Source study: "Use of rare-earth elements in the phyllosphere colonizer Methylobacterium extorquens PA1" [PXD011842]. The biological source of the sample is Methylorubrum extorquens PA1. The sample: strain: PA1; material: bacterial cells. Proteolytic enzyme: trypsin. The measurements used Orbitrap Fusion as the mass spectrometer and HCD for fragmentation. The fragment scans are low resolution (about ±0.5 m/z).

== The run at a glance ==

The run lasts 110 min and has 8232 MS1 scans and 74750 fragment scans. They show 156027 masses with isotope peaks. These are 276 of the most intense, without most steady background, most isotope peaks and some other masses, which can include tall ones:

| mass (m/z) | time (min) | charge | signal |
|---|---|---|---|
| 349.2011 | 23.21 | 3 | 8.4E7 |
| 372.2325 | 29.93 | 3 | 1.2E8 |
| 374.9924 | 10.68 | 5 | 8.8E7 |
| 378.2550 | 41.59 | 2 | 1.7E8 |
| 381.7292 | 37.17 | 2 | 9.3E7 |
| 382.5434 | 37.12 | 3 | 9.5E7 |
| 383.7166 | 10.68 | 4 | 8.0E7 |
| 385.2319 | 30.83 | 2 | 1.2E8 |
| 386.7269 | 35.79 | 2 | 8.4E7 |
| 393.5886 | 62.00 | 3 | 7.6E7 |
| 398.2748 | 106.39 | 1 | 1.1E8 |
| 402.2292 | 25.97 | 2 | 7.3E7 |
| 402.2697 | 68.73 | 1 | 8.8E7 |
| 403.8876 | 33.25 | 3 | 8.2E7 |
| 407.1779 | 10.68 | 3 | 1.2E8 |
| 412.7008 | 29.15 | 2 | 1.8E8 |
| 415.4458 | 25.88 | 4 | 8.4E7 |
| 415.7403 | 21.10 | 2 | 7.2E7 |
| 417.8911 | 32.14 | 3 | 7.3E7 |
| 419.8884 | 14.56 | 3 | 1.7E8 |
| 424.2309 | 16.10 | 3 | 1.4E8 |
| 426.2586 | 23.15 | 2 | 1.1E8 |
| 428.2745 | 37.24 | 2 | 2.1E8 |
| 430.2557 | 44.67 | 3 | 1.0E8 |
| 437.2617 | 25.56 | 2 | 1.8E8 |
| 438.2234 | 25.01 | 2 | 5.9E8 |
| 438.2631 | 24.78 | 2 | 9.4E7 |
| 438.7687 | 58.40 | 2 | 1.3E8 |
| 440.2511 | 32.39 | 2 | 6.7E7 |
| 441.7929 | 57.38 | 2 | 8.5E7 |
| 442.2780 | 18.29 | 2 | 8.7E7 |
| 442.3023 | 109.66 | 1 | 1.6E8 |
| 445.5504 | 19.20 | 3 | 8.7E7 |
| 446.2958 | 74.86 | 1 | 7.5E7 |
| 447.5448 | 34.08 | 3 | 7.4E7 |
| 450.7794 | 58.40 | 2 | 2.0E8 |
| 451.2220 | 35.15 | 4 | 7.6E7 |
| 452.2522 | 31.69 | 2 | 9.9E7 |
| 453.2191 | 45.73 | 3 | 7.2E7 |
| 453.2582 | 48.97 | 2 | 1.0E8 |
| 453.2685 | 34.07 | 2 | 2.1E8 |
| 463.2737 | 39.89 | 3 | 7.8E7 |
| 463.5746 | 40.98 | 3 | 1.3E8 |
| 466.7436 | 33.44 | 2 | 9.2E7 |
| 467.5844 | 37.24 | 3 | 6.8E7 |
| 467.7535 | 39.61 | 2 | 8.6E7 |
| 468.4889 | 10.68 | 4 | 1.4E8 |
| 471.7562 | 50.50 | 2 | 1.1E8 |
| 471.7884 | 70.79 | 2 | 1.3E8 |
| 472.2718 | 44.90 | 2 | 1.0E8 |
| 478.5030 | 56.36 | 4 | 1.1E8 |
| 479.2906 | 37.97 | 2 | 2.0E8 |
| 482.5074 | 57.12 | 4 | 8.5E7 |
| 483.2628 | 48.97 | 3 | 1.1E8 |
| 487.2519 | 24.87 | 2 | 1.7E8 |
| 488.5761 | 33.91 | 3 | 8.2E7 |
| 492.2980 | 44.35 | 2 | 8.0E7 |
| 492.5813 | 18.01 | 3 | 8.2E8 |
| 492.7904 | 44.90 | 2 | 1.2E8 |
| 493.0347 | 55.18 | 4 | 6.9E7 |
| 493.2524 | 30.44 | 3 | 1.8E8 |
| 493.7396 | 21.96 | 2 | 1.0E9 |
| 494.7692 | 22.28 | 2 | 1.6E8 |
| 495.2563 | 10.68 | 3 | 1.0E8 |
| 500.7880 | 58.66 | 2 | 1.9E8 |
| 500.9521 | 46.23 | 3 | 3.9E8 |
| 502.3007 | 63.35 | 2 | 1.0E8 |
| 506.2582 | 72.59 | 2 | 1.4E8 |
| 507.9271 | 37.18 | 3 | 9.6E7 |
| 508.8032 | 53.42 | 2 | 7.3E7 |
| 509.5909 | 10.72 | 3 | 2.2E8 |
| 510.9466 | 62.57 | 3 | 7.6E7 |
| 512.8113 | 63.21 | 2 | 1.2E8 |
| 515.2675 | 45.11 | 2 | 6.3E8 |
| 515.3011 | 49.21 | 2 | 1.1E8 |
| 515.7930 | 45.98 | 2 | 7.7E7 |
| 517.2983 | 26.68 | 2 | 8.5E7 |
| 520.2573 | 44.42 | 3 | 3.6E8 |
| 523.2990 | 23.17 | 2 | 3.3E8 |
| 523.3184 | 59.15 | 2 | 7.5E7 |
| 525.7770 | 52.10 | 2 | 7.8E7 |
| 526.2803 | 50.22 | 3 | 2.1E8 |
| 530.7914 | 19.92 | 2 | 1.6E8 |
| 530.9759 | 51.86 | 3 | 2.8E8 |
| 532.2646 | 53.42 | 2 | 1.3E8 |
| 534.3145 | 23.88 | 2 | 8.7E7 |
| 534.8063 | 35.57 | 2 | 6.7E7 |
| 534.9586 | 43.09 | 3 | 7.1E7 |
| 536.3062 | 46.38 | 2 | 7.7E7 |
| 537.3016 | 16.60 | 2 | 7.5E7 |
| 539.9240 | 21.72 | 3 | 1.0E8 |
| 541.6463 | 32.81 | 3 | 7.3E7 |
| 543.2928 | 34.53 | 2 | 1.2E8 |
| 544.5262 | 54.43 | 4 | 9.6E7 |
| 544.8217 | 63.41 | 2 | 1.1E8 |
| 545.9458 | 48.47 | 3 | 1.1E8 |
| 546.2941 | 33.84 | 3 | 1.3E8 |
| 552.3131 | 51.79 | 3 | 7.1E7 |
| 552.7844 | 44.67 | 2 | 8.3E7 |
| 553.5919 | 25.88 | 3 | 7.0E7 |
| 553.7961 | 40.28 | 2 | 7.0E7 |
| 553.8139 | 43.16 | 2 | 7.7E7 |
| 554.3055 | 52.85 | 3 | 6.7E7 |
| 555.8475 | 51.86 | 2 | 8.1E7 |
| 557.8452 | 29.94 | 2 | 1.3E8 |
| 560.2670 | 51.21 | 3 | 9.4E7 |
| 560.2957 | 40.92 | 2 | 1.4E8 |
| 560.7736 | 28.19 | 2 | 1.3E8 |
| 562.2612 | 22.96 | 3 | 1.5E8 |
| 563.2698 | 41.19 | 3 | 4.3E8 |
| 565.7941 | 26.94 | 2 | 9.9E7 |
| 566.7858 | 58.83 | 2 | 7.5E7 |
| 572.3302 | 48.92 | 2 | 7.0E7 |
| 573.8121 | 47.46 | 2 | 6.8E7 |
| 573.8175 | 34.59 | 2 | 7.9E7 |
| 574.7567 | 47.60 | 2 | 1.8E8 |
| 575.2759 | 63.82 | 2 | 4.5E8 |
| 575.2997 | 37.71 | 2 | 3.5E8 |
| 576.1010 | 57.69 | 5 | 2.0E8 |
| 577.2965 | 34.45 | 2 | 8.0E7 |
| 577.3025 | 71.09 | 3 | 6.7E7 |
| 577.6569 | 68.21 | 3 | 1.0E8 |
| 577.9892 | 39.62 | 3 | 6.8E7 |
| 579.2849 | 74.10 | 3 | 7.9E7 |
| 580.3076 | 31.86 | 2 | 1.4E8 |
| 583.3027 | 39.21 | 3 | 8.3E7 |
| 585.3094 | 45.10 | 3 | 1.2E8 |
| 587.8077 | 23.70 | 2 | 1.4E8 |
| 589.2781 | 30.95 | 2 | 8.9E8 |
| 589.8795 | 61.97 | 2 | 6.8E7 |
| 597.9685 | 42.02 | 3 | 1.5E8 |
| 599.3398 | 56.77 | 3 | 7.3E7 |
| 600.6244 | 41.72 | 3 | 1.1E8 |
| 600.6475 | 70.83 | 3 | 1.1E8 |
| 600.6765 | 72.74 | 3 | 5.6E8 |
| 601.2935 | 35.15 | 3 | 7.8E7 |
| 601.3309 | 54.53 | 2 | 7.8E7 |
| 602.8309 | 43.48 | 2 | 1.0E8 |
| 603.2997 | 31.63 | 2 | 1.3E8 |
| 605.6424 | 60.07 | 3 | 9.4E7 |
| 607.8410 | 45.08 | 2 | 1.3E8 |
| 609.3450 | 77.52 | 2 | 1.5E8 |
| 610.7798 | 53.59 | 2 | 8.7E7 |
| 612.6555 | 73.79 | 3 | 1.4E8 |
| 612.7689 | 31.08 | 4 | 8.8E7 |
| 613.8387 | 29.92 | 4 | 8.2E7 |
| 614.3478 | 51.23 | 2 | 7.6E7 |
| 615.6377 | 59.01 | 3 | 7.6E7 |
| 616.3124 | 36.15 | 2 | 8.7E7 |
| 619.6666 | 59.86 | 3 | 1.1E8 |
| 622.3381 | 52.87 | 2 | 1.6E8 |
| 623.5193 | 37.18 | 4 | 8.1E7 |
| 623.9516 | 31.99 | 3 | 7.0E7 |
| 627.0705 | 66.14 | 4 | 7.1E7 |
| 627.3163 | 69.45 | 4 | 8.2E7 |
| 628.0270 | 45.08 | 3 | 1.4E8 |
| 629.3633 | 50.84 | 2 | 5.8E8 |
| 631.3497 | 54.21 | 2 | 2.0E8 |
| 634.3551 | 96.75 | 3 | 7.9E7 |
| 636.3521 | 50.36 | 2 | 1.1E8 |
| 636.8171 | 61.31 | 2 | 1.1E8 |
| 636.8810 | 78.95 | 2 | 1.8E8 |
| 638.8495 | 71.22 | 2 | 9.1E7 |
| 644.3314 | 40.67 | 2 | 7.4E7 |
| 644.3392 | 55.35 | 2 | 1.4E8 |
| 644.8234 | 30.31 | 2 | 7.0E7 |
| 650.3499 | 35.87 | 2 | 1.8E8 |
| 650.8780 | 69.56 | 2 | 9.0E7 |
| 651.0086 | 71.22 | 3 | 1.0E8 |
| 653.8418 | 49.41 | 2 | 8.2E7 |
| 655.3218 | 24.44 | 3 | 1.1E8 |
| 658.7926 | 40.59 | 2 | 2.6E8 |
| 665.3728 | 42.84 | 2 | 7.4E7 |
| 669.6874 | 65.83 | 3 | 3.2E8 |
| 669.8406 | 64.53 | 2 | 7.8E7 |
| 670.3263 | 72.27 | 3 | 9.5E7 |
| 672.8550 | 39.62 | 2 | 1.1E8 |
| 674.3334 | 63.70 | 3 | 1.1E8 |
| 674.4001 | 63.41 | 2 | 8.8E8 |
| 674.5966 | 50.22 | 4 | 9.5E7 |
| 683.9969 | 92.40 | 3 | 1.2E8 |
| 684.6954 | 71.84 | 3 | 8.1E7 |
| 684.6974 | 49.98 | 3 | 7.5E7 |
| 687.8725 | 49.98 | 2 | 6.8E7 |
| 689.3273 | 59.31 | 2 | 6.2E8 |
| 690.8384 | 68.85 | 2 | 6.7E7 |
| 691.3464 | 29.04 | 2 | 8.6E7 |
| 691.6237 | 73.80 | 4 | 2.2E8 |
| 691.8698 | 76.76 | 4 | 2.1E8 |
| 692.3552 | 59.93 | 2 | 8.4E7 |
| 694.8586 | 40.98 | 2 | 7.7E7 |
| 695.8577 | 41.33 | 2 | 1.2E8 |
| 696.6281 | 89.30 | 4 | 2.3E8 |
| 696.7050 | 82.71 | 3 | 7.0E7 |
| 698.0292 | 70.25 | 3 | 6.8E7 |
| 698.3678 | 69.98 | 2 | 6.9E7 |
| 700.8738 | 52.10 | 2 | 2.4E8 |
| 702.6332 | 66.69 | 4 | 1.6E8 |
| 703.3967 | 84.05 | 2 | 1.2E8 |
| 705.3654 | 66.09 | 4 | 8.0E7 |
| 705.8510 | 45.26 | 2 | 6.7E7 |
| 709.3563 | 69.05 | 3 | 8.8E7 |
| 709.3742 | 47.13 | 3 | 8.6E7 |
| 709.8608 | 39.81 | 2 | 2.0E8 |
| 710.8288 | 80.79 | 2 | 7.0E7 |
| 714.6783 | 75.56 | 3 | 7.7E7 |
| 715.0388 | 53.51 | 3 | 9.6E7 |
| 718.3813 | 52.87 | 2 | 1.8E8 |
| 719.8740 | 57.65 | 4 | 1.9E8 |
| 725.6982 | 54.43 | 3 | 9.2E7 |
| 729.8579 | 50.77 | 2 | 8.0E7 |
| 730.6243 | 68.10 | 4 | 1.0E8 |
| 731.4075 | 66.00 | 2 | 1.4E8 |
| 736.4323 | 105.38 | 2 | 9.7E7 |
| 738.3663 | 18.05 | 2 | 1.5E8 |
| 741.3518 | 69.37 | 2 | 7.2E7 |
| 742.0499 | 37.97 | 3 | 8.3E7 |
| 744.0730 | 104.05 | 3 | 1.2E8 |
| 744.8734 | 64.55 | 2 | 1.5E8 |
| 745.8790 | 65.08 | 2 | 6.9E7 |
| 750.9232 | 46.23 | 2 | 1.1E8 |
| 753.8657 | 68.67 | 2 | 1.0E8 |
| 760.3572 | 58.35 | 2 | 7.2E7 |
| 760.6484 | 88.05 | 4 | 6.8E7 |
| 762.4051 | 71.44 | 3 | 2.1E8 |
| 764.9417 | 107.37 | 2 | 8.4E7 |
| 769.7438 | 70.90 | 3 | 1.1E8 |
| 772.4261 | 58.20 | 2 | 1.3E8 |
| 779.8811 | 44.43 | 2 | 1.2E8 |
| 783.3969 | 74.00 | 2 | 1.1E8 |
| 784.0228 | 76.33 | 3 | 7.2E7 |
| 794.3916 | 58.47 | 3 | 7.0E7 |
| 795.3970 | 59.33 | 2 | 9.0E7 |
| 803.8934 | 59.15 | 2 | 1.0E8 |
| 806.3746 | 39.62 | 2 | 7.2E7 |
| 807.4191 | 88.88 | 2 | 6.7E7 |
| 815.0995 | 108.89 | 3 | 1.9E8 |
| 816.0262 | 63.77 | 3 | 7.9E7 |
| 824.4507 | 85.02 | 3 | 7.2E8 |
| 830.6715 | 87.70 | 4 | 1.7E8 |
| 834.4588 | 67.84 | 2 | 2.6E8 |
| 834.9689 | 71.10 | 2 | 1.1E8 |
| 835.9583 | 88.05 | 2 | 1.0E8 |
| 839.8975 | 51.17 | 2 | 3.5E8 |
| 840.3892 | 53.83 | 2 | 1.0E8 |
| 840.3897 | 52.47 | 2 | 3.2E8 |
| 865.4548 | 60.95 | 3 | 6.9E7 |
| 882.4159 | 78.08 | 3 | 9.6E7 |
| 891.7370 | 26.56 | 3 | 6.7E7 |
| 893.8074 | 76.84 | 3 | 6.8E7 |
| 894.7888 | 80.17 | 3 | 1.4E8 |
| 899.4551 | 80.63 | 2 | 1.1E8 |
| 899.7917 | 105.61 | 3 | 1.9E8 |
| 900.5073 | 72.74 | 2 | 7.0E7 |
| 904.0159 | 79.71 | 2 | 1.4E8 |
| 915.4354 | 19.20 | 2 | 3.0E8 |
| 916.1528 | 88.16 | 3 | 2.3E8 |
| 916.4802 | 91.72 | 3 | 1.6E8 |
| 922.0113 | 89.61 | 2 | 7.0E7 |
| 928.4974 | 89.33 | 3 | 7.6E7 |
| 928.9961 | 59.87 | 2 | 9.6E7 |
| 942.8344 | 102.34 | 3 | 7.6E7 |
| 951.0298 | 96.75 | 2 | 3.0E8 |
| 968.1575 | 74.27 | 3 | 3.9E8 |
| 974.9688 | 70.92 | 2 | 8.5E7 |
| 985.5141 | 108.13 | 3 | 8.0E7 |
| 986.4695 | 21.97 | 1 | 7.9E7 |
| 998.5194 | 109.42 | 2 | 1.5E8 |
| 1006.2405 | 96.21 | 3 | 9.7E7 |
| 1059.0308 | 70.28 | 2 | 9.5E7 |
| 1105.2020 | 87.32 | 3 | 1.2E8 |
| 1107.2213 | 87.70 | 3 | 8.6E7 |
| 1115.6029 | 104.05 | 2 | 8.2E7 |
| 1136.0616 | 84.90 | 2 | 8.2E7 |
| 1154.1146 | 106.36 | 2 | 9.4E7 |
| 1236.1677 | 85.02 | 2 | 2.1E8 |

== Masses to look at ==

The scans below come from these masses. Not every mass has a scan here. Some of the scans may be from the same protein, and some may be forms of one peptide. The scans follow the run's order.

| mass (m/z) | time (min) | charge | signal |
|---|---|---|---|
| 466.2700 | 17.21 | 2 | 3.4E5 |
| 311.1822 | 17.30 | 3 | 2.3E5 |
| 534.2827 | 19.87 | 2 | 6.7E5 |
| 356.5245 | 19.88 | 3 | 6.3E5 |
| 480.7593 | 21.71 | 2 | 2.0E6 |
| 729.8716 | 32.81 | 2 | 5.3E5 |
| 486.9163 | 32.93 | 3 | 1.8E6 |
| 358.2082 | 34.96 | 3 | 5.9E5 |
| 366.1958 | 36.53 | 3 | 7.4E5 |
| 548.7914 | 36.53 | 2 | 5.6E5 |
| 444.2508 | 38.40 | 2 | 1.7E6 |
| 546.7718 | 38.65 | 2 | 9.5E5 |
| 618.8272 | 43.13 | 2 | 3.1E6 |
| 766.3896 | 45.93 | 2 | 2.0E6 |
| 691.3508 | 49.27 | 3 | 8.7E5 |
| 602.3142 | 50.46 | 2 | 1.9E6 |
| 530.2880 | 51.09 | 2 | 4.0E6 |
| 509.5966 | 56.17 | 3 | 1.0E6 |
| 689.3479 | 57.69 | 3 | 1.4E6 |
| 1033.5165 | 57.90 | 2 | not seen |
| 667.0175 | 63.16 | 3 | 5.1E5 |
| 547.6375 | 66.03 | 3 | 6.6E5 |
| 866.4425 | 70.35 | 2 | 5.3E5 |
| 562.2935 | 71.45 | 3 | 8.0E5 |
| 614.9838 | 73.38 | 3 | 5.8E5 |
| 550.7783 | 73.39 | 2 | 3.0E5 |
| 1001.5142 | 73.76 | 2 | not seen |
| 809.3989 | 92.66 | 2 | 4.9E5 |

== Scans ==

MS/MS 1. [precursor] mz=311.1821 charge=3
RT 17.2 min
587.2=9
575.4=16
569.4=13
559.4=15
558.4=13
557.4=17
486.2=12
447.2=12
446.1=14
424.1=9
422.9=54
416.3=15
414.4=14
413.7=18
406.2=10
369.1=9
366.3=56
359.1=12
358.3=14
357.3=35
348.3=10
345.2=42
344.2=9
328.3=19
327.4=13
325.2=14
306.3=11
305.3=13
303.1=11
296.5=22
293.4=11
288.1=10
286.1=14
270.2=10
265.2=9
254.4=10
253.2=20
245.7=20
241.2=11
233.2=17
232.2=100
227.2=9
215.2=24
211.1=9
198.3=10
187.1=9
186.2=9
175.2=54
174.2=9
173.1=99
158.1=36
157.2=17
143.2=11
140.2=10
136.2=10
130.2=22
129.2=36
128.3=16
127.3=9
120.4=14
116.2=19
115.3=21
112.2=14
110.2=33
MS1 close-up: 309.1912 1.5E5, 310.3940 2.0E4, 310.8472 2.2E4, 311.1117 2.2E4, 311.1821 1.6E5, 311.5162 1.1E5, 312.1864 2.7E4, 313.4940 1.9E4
What each peak is: 158.1 -> y1-NH3 | 173.1 -> a2 or y3^2 | 175.2 -> y1 | 232.2 -> y2 | 345.2 -> y3 | 357.3 -> b3 | 366.3 -> y6^2 | 422.9 -> y7^2 | 575.4 -> y5
Match: SLRETLGR
Posterior probability: 0.99

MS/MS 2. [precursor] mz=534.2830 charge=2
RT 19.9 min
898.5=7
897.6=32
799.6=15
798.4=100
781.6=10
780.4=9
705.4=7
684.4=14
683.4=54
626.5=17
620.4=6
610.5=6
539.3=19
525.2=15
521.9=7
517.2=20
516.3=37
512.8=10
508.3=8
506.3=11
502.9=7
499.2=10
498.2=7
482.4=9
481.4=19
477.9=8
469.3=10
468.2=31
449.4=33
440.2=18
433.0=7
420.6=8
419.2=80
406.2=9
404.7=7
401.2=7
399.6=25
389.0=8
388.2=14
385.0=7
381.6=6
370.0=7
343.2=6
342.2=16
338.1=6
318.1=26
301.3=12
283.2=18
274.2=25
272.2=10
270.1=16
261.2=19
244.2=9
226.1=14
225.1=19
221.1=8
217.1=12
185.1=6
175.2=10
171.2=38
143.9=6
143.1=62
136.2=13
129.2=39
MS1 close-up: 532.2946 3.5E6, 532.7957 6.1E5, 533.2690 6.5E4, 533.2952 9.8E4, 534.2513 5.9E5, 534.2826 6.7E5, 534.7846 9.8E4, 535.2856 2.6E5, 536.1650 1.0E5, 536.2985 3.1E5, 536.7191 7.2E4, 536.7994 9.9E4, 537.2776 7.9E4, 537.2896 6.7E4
What each peak is: 143.1 -> a2 | 171.2 -> b2 | 175.2 -> y1 | 270.1 -> b3 | 274.2 -> y2 | 342.2 -> y7^2 | 449.4 -> y9^2 | 468.2 -> y4 | 469.3 -> y4 iso1 | 525.2 -> precursor-H2O^2 | 539.3 -> y5 | 626.5 -> y6 | 683.4 -> y7 | 684.4 -> y7 iso1 | 780.4 -> y8-H2O | 798.4 -> y8 | 799.6 -> y8 iso1 | 897.6 -> y9 | 898.5 -> y9 iso1
Match: GLVDGSAGHVR
Posterior probability: 0.99

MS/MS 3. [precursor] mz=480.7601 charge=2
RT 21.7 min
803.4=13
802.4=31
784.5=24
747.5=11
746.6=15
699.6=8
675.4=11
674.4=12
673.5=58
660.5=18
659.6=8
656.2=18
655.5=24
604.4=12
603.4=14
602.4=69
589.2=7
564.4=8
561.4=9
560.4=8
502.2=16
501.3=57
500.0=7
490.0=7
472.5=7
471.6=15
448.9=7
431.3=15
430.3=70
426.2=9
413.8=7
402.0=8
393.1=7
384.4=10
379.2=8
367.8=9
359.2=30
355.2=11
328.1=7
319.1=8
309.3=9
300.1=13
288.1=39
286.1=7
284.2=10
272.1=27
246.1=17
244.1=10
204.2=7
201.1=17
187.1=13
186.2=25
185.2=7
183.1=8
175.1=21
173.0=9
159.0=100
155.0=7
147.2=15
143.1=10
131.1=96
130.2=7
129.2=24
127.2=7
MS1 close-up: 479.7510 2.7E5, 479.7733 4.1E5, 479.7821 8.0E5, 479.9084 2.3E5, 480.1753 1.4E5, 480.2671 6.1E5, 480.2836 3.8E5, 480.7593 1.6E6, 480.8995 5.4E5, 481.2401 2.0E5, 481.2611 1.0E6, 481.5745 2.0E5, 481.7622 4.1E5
What each peak is: 131.1 -> a2 | 159.0 -> b2 | 175.1 -> y1 | 246.1 -> y2 | 288.1 -> b3 | 359.2 -> y3 or b4 | 430.3 -> y4 | 431.3 -> y4 iso1 | 471.6 -> precursor-H2O^2 | 501.3 -> y5 | 502.2 -> y5 iso1 | 602.4 -> y6 | 603.4 -> y6 iso1 | 673.5 -> y7 | 674.4 -> y7 iso1 | 802.4 -> y8 | 803.4 -> y8 iso1
Match: SAEATAALAR
Posterior probability: 0.99

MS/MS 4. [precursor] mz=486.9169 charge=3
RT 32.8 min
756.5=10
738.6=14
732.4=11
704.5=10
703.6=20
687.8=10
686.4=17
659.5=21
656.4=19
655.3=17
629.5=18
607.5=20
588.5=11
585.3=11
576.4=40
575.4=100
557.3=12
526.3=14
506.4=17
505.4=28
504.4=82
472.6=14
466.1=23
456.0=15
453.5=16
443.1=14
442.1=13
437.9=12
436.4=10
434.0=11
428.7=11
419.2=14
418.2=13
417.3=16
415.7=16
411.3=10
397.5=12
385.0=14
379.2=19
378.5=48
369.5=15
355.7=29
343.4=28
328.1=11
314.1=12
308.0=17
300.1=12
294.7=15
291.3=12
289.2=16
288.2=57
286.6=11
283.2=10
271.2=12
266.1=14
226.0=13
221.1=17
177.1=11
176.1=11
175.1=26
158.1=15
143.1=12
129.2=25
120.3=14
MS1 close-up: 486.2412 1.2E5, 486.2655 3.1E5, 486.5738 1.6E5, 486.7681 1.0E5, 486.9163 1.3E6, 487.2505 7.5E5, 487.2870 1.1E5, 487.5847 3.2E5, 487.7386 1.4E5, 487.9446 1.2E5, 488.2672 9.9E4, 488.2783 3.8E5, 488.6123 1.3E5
What each peak is: 143.1 -> a2 | 158.1 -> y1-NH3 | 175.1 -> y1 | 271.2 -> y2-NH3 | 288.2 -> y2 | 328.1 -> b6^2 | 378.5 -> b7^2 | 379.2 -> b4 | 417.3 -> y3 | 504.4 -> y4 | 505.4 -> y4 iso1 | 526.3 -> b5 | 557.3 -> y5-H2O | 575.4 -> y5 | 655.3 -> b6
Match: LGHAFETQASEIR
Posterior probability: 0.99

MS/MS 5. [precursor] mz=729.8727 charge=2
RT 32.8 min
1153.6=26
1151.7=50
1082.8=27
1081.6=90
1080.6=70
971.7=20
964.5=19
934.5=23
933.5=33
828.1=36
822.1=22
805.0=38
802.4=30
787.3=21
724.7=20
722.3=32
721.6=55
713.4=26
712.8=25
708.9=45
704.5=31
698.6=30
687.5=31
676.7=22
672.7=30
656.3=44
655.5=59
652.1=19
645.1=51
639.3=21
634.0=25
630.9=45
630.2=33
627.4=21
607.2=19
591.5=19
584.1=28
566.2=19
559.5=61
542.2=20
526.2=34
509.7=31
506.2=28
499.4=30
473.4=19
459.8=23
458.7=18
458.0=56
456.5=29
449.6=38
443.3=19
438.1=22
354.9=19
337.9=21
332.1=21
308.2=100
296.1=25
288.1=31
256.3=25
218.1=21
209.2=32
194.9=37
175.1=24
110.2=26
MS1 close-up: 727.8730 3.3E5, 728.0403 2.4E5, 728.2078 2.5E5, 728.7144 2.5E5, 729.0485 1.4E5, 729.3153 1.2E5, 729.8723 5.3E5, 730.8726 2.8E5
Same neutral mass as scan 4, in a different charge state and at about the same time. Shared peaks include scan 4's b5, b6, y1 and y2.
What each peak is: 110.2 -> H immonium | 175.1 -> y1 | 288.1 -> y2 | 308.2 -> b3 | 526.2 -> b5 | 645.1 -> y11^2 | 655.5 -> b6 | 933.5 -> y8 | 934.5 -> y8 iso1 | 1080.6 -> y9 | 1151.7 -> y10 | 1153.6 -> b11-H2O
Match: LGHAFETQASEIR
Posterior probability: 0.99

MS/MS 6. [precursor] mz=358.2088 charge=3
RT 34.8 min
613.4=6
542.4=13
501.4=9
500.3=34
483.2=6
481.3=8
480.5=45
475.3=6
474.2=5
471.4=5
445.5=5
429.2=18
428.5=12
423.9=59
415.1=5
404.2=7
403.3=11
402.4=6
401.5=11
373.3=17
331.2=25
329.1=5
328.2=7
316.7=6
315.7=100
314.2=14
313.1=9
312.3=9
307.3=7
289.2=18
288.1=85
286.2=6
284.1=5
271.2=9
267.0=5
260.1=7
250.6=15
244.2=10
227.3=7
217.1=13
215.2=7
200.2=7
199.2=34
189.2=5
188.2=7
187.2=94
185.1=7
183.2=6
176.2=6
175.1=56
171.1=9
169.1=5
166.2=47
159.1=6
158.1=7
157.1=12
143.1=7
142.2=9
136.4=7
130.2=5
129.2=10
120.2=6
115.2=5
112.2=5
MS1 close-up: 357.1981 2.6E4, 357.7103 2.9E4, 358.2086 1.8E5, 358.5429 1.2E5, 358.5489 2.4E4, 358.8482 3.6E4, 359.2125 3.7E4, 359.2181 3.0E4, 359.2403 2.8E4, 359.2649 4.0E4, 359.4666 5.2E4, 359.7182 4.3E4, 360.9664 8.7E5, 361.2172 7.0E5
What each peak is: 157.1 -> y1-H2O | 166.2 -> y2^2 | 175.1 -> y1 | 187.2 -> y4^3 | 199.2 -> a2 | 227.3 -> b2 | 314.2 -> b6^2 or y2-NH3 | 315.7 -> y5^2 | 328.2 -> b3 | 331.2 -> y2 | 373.3 -> y6^2 | 423.9 -> y7^2 | 429.2 -> y3-NH3 | 480.5 -> y8^2
Match: ILTDALDRR
Posterior probability: 0.99

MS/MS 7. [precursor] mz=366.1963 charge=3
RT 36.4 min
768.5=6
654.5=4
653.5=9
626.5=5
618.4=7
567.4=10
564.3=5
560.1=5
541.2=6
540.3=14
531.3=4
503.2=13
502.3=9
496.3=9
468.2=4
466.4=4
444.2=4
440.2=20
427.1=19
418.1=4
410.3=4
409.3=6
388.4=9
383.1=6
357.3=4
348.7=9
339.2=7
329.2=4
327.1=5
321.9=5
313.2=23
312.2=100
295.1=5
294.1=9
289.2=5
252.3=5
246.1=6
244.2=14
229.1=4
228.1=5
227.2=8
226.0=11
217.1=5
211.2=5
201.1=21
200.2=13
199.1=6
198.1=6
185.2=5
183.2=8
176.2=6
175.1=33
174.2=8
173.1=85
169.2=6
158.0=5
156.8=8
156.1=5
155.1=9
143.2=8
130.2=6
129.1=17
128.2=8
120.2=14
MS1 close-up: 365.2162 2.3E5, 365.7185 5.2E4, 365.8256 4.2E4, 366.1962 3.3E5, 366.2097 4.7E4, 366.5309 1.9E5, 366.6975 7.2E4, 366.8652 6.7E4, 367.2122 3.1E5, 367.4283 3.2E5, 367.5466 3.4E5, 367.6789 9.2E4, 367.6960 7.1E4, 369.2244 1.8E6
What each peak is: 173.1 -> a2 | 175.1 -> y1 | 201.1 -> b2 | 294.1 -> y2-H2O | 312.2 -> y2 | 329.2 -> b3 | 427.1 -> y3 | 440.2 -> y7-NH3^2 or y7-H2O^2 | 444.2 -> b4 | 540.3 -> y4 | 541.2 -> y4 iso1 | 653.5 -> y5 | 654.5 -> y5 iso1
Match: TVQDILDHR
Posterior probability: 0.99

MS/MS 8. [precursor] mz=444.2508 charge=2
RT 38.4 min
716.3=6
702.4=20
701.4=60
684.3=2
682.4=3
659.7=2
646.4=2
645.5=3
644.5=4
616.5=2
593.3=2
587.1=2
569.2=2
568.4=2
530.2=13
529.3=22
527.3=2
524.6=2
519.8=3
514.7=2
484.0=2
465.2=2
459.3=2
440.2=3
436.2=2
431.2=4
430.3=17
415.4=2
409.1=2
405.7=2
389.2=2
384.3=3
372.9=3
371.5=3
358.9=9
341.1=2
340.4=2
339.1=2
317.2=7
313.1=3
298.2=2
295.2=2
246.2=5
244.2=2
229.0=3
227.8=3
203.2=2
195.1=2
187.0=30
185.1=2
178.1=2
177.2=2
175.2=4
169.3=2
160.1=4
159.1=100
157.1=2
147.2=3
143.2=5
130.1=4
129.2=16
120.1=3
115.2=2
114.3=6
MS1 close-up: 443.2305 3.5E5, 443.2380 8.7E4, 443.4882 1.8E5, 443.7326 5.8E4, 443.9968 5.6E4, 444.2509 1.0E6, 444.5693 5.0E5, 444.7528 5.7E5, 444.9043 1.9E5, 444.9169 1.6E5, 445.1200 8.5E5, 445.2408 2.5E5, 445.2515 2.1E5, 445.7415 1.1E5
What each peak is: 159.1 -> a2 | 175.2 -> y1 | 187.0 -> b2 | 246.2 -> y2 | 317.2 -> y3 | 430.3 -> y4 | 431.2 -> y4 iso1 | 440.2 -> b5-H2O | 529.3 -> y5 | 701.4 -> y7 | 702.4 -> y7 iso1
Match: SVGDVLAAR
Posterior probability: 0.99

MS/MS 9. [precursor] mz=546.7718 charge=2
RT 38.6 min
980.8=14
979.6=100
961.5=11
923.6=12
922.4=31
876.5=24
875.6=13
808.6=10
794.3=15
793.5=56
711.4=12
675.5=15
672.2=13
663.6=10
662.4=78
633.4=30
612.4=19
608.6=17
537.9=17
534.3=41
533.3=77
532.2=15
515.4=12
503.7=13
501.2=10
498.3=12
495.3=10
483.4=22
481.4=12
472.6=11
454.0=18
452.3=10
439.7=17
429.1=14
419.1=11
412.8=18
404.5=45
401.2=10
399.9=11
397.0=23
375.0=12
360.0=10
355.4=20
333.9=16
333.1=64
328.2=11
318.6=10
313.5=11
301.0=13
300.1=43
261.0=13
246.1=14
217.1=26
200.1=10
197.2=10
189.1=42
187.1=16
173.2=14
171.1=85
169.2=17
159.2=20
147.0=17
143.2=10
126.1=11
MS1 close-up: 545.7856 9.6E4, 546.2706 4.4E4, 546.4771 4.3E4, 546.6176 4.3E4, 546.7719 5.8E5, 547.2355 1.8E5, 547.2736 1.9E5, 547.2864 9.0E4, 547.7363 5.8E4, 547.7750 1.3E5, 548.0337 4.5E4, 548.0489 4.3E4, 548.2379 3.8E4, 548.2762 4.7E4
What each peak is: 143.2 -> a2 | 171.1 -> b2 | 246.1 -> y2 | 300.1 -> b3 | 333.1 -> y3 | 533.3 -> y5 | 537.9 -> precursor-H2O^2 | 662.4 -> y6 | 663.6 -> y6 iso1 | 793.5 -> y7 | 794.3 -> y7 iso1 | 922.4 -> y8 | 923.6 -> y8 iso1 | 961.5 -> y9-H2O | 979.6 -> y9
Match: IGEMESLSAR
Posterior probability: 0.99

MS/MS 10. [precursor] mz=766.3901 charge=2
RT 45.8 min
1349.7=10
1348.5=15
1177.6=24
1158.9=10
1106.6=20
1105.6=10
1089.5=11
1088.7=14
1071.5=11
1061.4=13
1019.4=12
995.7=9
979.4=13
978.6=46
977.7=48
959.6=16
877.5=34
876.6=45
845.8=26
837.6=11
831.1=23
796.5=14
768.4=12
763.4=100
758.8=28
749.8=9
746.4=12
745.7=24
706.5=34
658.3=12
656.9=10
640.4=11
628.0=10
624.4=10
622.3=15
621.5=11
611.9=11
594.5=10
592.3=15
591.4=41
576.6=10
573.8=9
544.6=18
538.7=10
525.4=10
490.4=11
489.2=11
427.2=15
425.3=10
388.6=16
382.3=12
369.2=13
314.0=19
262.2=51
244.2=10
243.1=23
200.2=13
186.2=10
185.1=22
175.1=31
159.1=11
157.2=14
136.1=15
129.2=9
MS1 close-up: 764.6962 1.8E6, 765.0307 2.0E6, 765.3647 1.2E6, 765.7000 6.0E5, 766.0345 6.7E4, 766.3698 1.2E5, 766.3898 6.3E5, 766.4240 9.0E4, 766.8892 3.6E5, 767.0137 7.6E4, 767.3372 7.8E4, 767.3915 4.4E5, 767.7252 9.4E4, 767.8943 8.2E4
What each peak is: 157.2 -> a2 or y1-H2O | 175.1 -> y1 | 185.1 -> b2 | 262.2 -> y2 | 382.3 -> y7^2 | 427.2 -> b5 | 489.2 -> y9^2 | 490.4 -> y4 | 591.4 -> y5 | 592.3 -> y5 iso1 | 706.5 -> y6 | 746.4 -> y7-NH3 | 763.4 -> y7 | 876.6 -> y8 | 959.6 -> y9-H2O | 977.7 -> y9 | 1105.6 -> y10
Match: IAGNAQTLGDTLDSR
Posterior probability: 0.99

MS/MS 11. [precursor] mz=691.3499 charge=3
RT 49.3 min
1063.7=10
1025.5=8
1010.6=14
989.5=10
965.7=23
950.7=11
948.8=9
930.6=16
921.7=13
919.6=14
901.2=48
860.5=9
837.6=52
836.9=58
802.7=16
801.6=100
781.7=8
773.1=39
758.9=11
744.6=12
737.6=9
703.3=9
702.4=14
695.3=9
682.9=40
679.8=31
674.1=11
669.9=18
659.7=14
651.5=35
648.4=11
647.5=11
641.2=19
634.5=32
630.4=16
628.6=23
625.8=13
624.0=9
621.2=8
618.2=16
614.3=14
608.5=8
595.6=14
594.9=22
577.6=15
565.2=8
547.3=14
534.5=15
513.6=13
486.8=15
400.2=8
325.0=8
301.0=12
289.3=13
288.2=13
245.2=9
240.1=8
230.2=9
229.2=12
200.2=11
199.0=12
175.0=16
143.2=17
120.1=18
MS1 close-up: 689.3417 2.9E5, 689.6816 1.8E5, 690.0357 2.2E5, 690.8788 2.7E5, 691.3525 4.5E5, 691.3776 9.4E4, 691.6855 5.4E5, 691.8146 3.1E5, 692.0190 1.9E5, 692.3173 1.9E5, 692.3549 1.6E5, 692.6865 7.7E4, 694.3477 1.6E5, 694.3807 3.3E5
What each peak is: 143.2 -> b2 | 175.0 -> y1 | 288.2 -> y2 | 400.2 -> b4 | 630.4 -> y12^2 | 679.8 -> y13^2 | 744.6 -> y14^2 | 773.1 -> y15^2 | 801.6 -> y16^2 | 836.9 -> y17^2 | 901.2 -> y18^2 | 965.7 -> y19^2 | 989.5 -> y9
Match: AAEQAGGEVGGRTESALEALR
Posterior probability: 0.99

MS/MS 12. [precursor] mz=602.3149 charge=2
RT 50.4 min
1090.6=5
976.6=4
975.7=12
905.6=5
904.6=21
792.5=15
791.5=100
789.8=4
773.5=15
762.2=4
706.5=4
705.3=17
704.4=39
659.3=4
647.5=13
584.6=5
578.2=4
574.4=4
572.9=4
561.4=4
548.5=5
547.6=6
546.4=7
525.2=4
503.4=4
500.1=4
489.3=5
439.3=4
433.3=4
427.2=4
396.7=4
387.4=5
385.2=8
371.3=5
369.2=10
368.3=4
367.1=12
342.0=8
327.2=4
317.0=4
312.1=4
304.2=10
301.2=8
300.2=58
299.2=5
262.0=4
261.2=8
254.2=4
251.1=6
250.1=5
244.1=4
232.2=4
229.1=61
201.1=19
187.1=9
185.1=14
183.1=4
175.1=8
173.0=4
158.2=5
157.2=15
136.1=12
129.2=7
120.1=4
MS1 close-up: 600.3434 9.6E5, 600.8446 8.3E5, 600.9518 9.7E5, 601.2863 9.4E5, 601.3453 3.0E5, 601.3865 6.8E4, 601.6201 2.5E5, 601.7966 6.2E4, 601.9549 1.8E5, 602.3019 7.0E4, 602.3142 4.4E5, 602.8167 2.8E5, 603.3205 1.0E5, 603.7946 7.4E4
What each peak is: 157.2 -> y1-H2O | 175.1 -> y1 | 201.1 -> a2 | 229.1 -> b2 | 300.2 -> b3 | 304.2 -> y2 | 385.2 -> a4 | 433.3 -> y3 | 546.4 -> y4 | 647.5 -> y5 | 704.4 -> y6 | 705.3 -> y6 iso1 | 773.5 -> y7-H2O | 791.5 -> y7 | 792.5 -> y7 iso1 | 904.6 -> y8 | 905.6 -> y8 iso1 | 975.7 -> y9 | 976.6 -> y9 iso1 | 1090.6 -> y10
Match: LDALSGTLEER
Posterior probability: 0.99

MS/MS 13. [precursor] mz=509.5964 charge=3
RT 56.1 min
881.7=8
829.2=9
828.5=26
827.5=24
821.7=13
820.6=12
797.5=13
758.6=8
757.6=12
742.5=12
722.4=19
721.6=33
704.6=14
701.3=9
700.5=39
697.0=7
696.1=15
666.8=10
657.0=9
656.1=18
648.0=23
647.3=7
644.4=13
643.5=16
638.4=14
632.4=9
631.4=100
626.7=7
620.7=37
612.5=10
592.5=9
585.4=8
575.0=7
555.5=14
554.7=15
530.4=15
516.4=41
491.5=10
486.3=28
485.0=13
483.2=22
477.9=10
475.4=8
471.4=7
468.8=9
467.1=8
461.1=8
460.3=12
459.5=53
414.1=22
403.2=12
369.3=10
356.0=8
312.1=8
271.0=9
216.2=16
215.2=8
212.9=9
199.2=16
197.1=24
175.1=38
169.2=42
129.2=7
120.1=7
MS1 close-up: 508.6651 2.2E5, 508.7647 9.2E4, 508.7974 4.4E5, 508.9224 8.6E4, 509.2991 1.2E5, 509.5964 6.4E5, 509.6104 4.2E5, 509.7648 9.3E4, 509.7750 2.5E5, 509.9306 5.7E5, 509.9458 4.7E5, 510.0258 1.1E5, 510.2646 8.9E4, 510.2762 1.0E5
What each peak is: 175.1 -> y1 | 199.2 -> b2-NH3 | 216.2 -> b2 | 483.2 -> y8^2 | 516.4 -> y4 | 592.5 -> y10^2 | 620.7 -> b11^2 | 757.6 -> y6 | 828.5 -> y7
Match: TNQSMHALQDLLR
Posterior probability: 0.99

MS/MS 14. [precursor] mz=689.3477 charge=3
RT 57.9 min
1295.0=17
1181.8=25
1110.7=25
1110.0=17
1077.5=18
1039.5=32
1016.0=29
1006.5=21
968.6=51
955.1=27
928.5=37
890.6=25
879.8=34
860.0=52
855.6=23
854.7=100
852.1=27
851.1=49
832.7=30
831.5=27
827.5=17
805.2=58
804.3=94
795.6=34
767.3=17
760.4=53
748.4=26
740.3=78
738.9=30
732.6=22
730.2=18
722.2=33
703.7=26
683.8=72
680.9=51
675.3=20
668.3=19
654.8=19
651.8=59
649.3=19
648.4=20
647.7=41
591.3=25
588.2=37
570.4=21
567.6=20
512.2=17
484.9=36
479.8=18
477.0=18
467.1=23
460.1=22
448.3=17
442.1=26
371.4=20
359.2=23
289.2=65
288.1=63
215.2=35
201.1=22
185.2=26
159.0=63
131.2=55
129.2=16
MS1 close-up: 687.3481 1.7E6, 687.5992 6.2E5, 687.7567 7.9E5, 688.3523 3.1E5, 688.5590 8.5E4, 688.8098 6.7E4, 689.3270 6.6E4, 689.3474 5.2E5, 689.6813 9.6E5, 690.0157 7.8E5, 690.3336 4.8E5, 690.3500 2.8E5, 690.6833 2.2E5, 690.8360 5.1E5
What each peak is: 131.2 -> a2 | 159.0 -> b2 | 288.1 -> b3 | 289.2 -> y2 | 359.2 -> b4 | 442.1 -> b5-H2O | 460.1 -> b5 | 484.9 -> y9^2 | 570.4 -> b7-H2O or y18^3 | 588.2 -> b7 | 591.3 -> y12^2 | 647.7 -> y13^2 | 740.3 -> y15^2 | 760.4 -> y7 | 804.3 -> y17^2 | 831.5 -> y8 | 854.7 -> y18^2 | 968.6 -> y9 | 1039.5 -> y10 | 1110.7 -> y11 | 1181.8 -> y12
Match: SAEATGALALAAAHAGGEIDNR
Posterior probability: 0.99

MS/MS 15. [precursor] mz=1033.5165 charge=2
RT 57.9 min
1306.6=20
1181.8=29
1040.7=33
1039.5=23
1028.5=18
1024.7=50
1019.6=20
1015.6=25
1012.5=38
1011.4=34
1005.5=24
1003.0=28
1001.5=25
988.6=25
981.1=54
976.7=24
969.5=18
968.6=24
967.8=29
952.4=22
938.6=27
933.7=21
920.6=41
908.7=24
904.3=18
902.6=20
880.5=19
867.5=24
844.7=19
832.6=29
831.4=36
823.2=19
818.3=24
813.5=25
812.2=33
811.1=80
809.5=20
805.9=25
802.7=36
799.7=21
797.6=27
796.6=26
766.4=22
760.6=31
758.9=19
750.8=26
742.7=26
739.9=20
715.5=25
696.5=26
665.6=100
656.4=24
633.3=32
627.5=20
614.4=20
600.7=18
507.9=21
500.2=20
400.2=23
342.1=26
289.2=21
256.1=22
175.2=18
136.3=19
The same neutral mass as scan 14, in a different charge state and at about the same time. Recurring here: scan 14's y2, y7, y8, y10 and y12.
What each peak is: 175.2 -> y1 | 289.2 -> y2 | 760.6 -> y7 | 831.4 -> y8 | 1024.7 -> precursor-H2O^2 | 1039.5 -> y10 | 1181.8 -> y12
Match: SAEATGALALAAAHAGGEIDNR
Posterior probability: 0.90

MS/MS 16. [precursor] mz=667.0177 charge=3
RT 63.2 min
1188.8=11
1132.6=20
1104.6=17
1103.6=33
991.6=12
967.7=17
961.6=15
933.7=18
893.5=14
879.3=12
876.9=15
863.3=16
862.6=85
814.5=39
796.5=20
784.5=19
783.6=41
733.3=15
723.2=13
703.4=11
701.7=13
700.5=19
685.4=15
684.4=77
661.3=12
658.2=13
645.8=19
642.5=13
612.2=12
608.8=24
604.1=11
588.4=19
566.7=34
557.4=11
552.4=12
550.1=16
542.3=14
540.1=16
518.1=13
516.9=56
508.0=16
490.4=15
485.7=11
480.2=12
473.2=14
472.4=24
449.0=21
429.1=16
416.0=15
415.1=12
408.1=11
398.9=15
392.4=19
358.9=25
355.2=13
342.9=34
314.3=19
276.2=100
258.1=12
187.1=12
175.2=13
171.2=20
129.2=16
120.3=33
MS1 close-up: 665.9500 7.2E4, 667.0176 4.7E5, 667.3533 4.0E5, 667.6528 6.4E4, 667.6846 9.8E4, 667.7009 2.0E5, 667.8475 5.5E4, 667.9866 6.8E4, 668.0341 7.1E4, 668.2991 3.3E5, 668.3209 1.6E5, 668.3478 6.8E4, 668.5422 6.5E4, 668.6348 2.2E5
What each peak is: 120.3 -> F immonium | 129.2 -> a1 | 175.2 -> y1 | 276.2 -> y2 | 314.3 -> y5^2 | 342.9 -> y6^2 | 392.4 -> y7^2 | 408.1 -> b8^2 | 449.0 -> y8^2 | 472.4 -> b9-H2O^2 or y4-H2O | 490.4 -> y4 | 508.0 -> b10-H2O^2 | 516.9 -> b10^2 | 552.4 -> b11^2 | 608.8 -> b12^2 | 661.3 -> precursor-H2O^3 | 684.4 -> y6 | 685.4 -> y6 iso1 | 701.7 -> y13^2 | 783.6 -> y7 | 784.5 -> y7 iso1 | 814.5 -> b8 | 862.6 -> b17^2 | 961.6 -> b9 | 967.7 -> y9 | 1103.6 -> b11 | 1104.6 -> b11 iso1
Match: RAAEIGESFAALVGHVDTR
Posterior probability: 0.99

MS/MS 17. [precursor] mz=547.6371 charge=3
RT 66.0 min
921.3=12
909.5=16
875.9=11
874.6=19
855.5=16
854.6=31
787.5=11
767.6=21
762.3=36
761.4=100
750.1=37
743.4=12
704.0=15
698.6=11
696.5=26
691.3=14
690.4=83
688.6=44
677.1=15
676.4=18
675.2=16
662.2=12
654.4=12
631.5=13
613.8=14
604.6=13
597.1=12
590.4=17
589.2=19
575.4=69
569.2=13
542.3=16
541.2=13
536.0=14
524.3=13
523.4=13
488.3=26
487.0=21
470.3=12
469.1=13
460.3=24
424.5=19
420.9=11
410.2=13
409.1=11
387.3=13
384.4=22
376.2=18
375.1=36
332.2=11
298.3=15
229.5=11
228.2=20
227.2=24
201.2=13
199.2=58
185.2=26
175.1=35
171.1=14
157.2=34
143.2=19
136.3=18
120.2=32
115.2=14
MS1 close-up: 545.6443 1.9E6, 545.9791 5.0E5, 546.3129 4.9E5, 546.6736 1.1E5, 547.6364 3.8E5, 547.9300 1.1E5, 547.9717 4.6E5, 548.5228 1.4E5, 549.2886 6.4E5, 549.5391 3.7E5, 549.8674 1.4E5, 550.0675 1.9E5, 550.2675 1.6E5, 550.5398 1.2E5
What each peak is: 157.2 -> y1-H2O | 175.1 -> y1 | 199.2 -> a2 | 227.2 -> b2 | 298.3 -> b3 | 375.1 -> y3 | 384.4 -> b8^2 | 488.3 -> y4 | 575.4 -> y5 | 690.4 -> y6 | 691.3 -> y6 iso1 | 696.5 -> b7 | 743.4 -> y7-H2O | 761.4 -> y7 | 762.3 -> y7 iso1 | 767.6 -> b8 | 874.6 -> y8
Match: IIAVQGNALADSLAER
Posterior probability: 0.99

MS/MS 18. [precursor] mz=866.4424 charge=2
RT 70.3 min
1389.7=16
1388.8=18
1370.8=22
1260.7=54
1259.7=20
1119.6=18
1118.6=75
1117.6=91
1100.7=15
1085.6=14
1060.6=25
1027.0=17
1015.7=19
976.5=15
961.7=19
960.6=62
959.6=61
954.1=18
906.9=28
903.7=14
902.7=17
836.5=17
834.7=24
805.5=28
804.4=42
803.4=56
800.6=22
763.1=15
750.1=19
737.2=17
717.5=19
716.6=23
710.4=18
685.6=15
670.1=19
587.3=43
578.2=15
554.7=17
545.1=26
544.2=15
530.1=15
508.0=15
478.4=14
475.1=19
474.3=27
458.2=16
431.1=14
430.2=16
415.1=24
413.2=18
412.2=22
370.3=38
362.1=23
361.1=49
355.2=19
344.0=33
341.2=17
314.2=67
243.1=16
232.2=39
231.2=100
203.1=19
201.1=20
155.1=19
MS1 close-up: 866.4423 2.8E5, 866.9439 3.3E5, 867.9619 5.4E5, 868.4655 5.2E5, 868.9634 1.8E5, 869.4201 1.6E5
What each peak is: 203.1 -> a2 | 231.2 -> b2 | 232.2 -> y2 | 344.0 -> b3 | 361.1 -> y3 | 474.3 -> y4 | 544.2 -> b5 | 587.3 -> y5 | 716.6 -> y6 | 803.4 -> y7 | 959.6 -> y9 | 1060.6 -> y10 | 1117.6 -> y11 | 1118.6 -> y11 iso1 | 1259.7 -> y13 | 1388.8 -> y14 | 1389.7 -> y14 iso1
Match: TEIEAAGTGVSELIEGR
Posterior probability: 0.99

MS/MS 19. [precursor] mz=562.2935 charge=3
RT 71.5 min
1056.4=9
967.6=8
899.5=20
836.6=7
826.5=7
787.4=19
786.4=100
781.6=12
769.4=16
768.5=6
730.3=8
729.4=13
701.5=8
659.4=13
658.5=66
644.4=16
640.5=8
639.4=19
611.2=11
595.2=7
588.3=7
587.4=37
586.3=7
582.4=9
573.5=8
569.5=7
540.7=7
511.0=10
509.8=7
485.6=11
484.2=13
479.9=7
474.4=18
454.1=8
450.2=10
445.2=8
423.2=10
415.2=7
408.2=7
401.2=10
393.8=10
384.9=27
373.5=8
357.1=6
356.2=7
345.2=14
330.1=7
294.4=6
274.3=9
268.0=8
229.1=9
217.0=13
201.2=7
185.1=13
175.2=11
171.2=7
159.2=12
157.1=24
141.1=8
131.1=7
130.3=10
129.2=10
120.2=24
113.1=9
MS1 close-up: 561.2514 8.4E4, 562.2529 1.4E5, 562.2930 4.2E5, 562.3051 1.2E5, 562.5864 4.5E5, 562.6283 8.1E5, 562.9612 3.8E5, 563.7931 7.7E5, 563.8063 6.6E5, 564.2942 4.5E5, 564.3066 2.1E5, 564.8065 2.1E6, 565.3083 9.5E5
What each peak is: 120.2 -> F immonium | 157.1 -> y1-H2O | 175.2 -> y1 | 274.3 -> y2 | 294.4 -> y5^2 | 345.2 -> y3 | 384.9 -> b7-H2O^2 or y7-H2O^2 | 393.8 -> b7^2 or y7^2 | 450.2 -> b8^2 or y8^2 | 474.4 -> y4 | 569.5 -> y5-H2O | 582.4 -> b5 | 587.4 -> y5 | 588.3 -> y5 iso1 | 658.5 -> y6 | 659.4 -> y6 iso1 | 729.4 -> b6 | 786.4 -> b7 or y7 | 899.5 -> b8
Match: HLDESFGIQALEAVR
Posterior probability: 0.99

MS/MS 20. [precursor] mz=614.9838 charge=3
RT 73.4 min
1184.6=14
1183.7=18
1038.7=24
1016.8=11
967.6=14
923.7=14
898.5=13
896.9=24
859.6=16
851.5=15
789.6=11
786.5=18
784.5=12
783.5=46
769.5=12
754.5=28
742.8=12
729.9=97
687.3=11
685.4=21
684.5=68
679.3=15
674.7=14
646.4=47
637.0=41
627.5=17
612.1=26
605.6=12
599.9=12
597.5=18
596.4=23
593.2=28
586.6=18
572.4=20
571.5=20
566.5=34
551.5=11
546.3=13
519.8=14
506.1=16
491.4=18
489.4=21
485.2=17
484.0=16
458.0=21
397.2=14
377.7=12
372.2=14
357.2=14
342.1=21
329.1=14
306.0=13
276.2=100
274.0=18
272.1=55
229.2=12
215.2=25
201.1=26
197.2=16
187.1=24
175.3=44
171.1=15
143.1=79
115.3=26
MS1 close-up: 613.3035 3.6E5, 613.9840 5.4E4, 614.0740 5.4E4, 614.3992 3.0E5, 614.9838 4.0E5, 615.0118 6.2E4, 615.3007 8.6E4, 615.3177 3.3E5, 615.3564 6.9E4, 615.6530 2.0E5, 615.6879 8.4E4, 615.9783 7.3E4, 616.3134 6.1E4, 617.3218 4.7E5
Compared with scan 16, this peptide measures about 156.10 Da lighter. Recurring here: scan 16's y1, y2, y6, y7 and y9.
What each peak is: 115.3 -> a2 | 143.1 -> b2 | 175.3 -> y1 | 272.1 -> b3 | 276.2 -> y2 | 519.8 -> y10^2 | 571.5 -> b6 | 627.5 -> y5 | 637.0 -> y12^2 | 684.5 -> y6 | 685.4 -> y6 iso1 | 729.9 -> y14^2 | 783.5 -> y7 | 786.5 -> y15^2 | 967.6 -> y9 | 1038.7 -> y10
Match: AAEIGESFAALVGHVDTR
Posterior probability: 0.99

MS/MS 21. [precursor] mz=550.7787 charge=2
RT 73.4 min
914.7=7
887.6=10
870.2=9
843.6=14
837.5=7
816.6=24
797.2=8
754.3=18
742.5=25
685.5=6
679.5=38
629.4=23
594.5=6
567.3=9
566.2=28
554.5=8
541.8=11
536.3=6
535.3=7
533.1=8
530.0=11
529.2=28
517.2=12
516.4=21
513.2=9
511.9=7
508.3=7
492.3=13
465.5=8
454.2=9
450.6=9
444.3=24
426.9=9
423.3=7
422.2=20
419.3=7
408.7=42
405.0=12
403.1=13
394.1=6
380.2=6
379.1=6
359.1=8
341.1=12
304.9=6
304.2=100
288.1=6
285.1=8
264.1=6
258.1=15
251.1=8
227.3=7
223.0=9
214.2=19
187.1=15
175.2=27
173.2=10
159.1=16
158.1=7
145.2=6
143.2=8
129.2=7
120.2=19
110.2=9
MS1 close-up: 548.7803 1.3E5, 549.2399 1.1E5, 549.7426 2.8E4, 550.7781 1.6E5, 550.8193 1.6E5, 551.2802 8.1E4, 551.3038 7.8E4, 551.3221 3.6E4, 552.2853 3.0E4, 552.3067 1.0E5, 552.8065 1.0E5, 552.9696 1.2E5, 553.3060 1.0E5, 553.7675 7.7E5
What each peak is: 110.2 -> H immonium | 120.2 -> F immonium | 158.1 -> y1-NH3 | 175.2 -> y1 | 214.2 -> b2 | 285.1 -> b3 | 304.2 -> y2 | 408.7 -> y6^2 | 419.3 -> y3 | 422.2 -> b4 | 423.3 -> b4 iso1 | 444.3 -> y7^2 | 535.3 -> b5 | 541.8 -> precursor-H2O^2 | 566.2 -> y4 | 567.3 -> y4 iso1 | 679.5 -> y5 | 816.6 -> y6 | 887.6 -> y7
Match: [Carbamyl]-GLAHLFDER
Posterior probability: 0.85

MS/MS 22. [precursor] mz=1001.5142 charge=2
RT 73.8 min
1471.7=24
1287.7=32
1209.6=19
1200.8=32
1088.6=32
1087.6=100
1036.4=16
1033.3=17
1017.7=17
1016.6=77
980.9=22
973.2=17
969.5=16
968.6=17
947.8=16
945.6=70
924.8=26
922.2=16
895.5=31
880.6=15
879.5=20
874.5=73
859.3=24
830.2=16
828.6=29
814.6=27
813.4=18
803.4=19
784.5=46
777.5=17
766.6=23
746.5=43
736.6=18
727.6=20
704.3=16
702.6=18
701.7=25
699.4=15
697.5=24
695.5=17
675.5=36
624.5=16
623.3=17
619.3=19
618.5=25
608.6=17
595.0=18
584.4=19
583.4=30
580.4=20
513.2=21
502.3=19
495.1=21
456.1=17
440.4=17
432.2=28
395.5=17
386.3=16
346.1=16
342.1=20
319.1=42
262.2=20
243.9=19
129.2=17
What each peak is: 262.2 -> y2 | 319.1 -> y3 | 432.2 -> b5 or y4 | 513.2 -> b6-H2O | 618.5 -> y6 | 675.5 -> y7 | 697.5 -> b8-H2O | 736.6 -> y16^2 | 746.5 -> y8 | 784.5 -> b9-H2O | 874.5 -> y9 | 945.6 -> y10 | 968.6 -> b11-H2O | 973.2 -> y21^2 | 1016.6 -> y11 | 1017.7 -> y11 iso1 | 1087.6 -> y12 | 1088.6 -> y12 iso1 | 1200.8 -> y13 | 1287.7 -> y14 | 1471.7 -> y16
Match: GSEASVALSLAAAQAGGEIGSR
Posterior probability: 0.99

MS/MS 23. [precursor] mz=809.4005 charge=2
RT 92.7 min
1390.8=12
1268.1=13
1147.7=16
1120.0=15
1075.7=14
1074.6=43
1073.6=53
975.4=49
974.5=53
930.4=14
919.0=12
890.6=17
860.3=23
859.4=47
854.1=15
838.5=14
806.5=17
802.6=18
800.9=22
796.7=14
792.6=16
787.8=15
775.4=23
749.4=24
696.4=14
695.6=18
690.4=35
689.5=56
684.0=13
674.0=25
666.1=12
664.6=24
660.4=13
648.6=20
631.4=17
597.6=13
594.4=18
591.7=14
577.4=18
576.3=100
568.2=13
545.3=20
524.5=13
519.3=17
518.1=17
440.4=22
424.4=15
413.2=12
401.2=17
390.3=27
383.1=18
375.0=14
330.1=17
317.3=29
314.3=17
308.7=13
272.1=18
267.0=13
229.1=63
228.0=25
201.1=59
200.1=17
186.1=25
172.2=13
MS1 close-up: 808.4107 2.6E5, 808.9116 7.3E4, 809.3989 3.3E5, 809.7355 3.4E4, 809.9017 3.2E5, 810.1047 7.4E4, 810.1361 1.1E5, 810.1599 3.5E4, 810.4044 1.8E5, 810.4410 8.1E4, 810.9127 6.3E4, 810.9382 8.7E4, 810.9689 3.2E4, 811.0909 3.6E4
What each peak is: 201.1 -> a2 | 229.1 -> b2 | 390.3 -> y4 | 545.3 -> b5 | 576.3 -> y6 | 577.4 -> y6 iso1 | 689.5 -> y7 | 695.6 -> y14^2 | 802.6 -> y8 | 859.4 -> y9 | 860.3 -> y9 iso1 | 974.5 -> y10 | 1073.6 -> y11 | 1074.6 -> y11 iso1
Match: DLMGQVDGLLGEGTGR
Posterior probability: 0.99

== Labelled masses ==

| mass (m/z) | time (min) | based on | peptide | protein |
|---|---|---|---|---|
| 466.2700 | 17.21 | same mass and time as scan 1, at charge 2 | SLRETLGR | Apolipoprotein A1/A4/E (A0AAX3WDI4) |
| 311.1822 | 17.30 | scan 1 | SLRETLGR | Apolipoprotein A1/A4/E (A0AAX3WDI4) |
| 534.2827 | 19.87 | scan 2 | GLVDGSAGHVR | Apolipoprotein A1/A4/E (A0AAX3WDI4) |
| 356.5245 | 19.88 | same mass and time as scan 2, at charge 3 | GLVDGSAGHVR | Apolipoprotein A1/A4/E (A0AAX3WDI4) |
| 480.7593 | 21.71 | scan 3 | SAEATAALAR | Apolipoprotein A1/A4/E (A0AAX3WDI4) |
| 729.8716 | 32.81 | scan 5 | LGHAFETQASEIR | Apolipoprotein A1/A4/E (A0AAX3WDI4) |
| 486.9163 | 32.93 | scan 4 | LGHAFETQASEIR | Apolipoprotein A1/A4/E (A0AAX3WDI4) |
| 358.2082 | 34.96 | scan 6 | ILTDALDRR | Apolipoprotein A1/A4/E (A0AAX3WDI4) |
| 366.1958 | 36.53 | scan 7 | TVQDILDHR | Apolipoprotein A1/A4/E (A0AAX3WDI4) |
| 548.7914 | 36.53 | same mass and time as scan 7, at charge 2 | TVQDILDHR | Apolipoprotein A1/A4/E (A0AAX3WDI4) |
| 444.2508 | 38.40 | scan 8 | SVGDVLAAR | Apolipoprotein A1/A4/E (A0AAX3WDI4) |
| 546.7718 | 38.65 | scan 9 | IGEMESLSAR | Apolipoprotein A1/A4/E (A0AAX3WDI4) |
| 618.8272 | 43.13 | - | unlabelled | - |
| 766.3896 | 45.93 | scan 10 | IAGNAQTLGDTLDSR | Apolipoprotein A1/A4/E (A0AAX3WDI4) |
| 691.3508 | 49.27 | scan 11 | AAEQAGGEVGGRTESALEALR | Apolipoprotein A1/A4/E (A0AAX3WDI4) |
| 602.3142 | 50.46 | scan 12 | LDALSGTLEER | Apolipoprotein A1/A4/E (A0AAX3WDI4) |
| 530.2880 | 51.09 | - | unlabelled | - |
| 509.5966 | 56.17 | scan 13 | TNQSMHALQDLLR | Apolipoprotein A1/A4/E (A0AAX3WDI4) |
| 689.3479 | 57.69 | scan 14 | SAEATGALALAAAHAGGEIDNR | Apolipoprotein A1/A4/E (A0AAX3WDI4) |
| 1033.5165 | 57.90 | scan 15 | SAEATGALALAAAHAGGEIDNR | Apolipoprotein A1/A4/E (A0AAX3WDI4) |
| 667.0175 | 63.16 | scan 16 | RAAEIGESFAALVGHVDTR | Apolipoprotein A1/A4/E (A0AAX3WDI4) |
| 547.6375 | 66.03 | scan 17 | IIAVQGNALADSLAER | Apolipoprotein A1/A4/E (A0AAX3WDI4) |
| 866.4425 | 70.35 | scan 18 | TEIEAAGTGVSELIEGR | Apolipoprotein A1/A4/E (A0AAX3WDI4) |
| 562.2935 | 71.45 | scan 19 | HLDESFGIQALEAVR | Apolipoprotein A1/A4/E (A0AAX3WDI4) |
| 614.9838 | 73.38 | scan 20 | AAEIGESFAALVGHVDTR | Apolipoprotein A1/A4/E (A0AAX3WDI4) |
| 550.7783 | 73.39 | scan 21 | [Carbamyl]-GLAHLFDER | Apolipoprotein A1/A4/E (A0AAX3WDI4) |
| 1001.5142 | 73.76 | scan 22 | GSEASVALSLAAAQAGGEIGSR | Apolipoprotein A1/A4/E (A0AAX3WDI4) |
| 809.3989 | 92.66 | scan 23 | DLMGQVDGLLGEGTGR | Apolipoprotein A1/A4/E (A0AAX3WDI4) |

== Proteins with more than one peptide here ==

- Scans 1, 2, 3, 4, 5, 6, 7, 8, 9, 10, 11, 12, 13, 14, 15, 16, 17, 18, 19, 20, 21, 22 and 23: 21 peptides of Apolipoprotein A1/A4/E (KEC54_25680, A0AAX3WDI4, Methylorubrum extorquens). These scans cover residues 490-506, 778-812, 822-843, 894-901, 954-984, 1114-1128, 1135-1150, 1162-1190, 1219-1227, 1241-1249, 1283-1293, 1296-1310, 1424-1452, 1629-1639, 1692-1700 and 1758-1766 of its 2801 residues.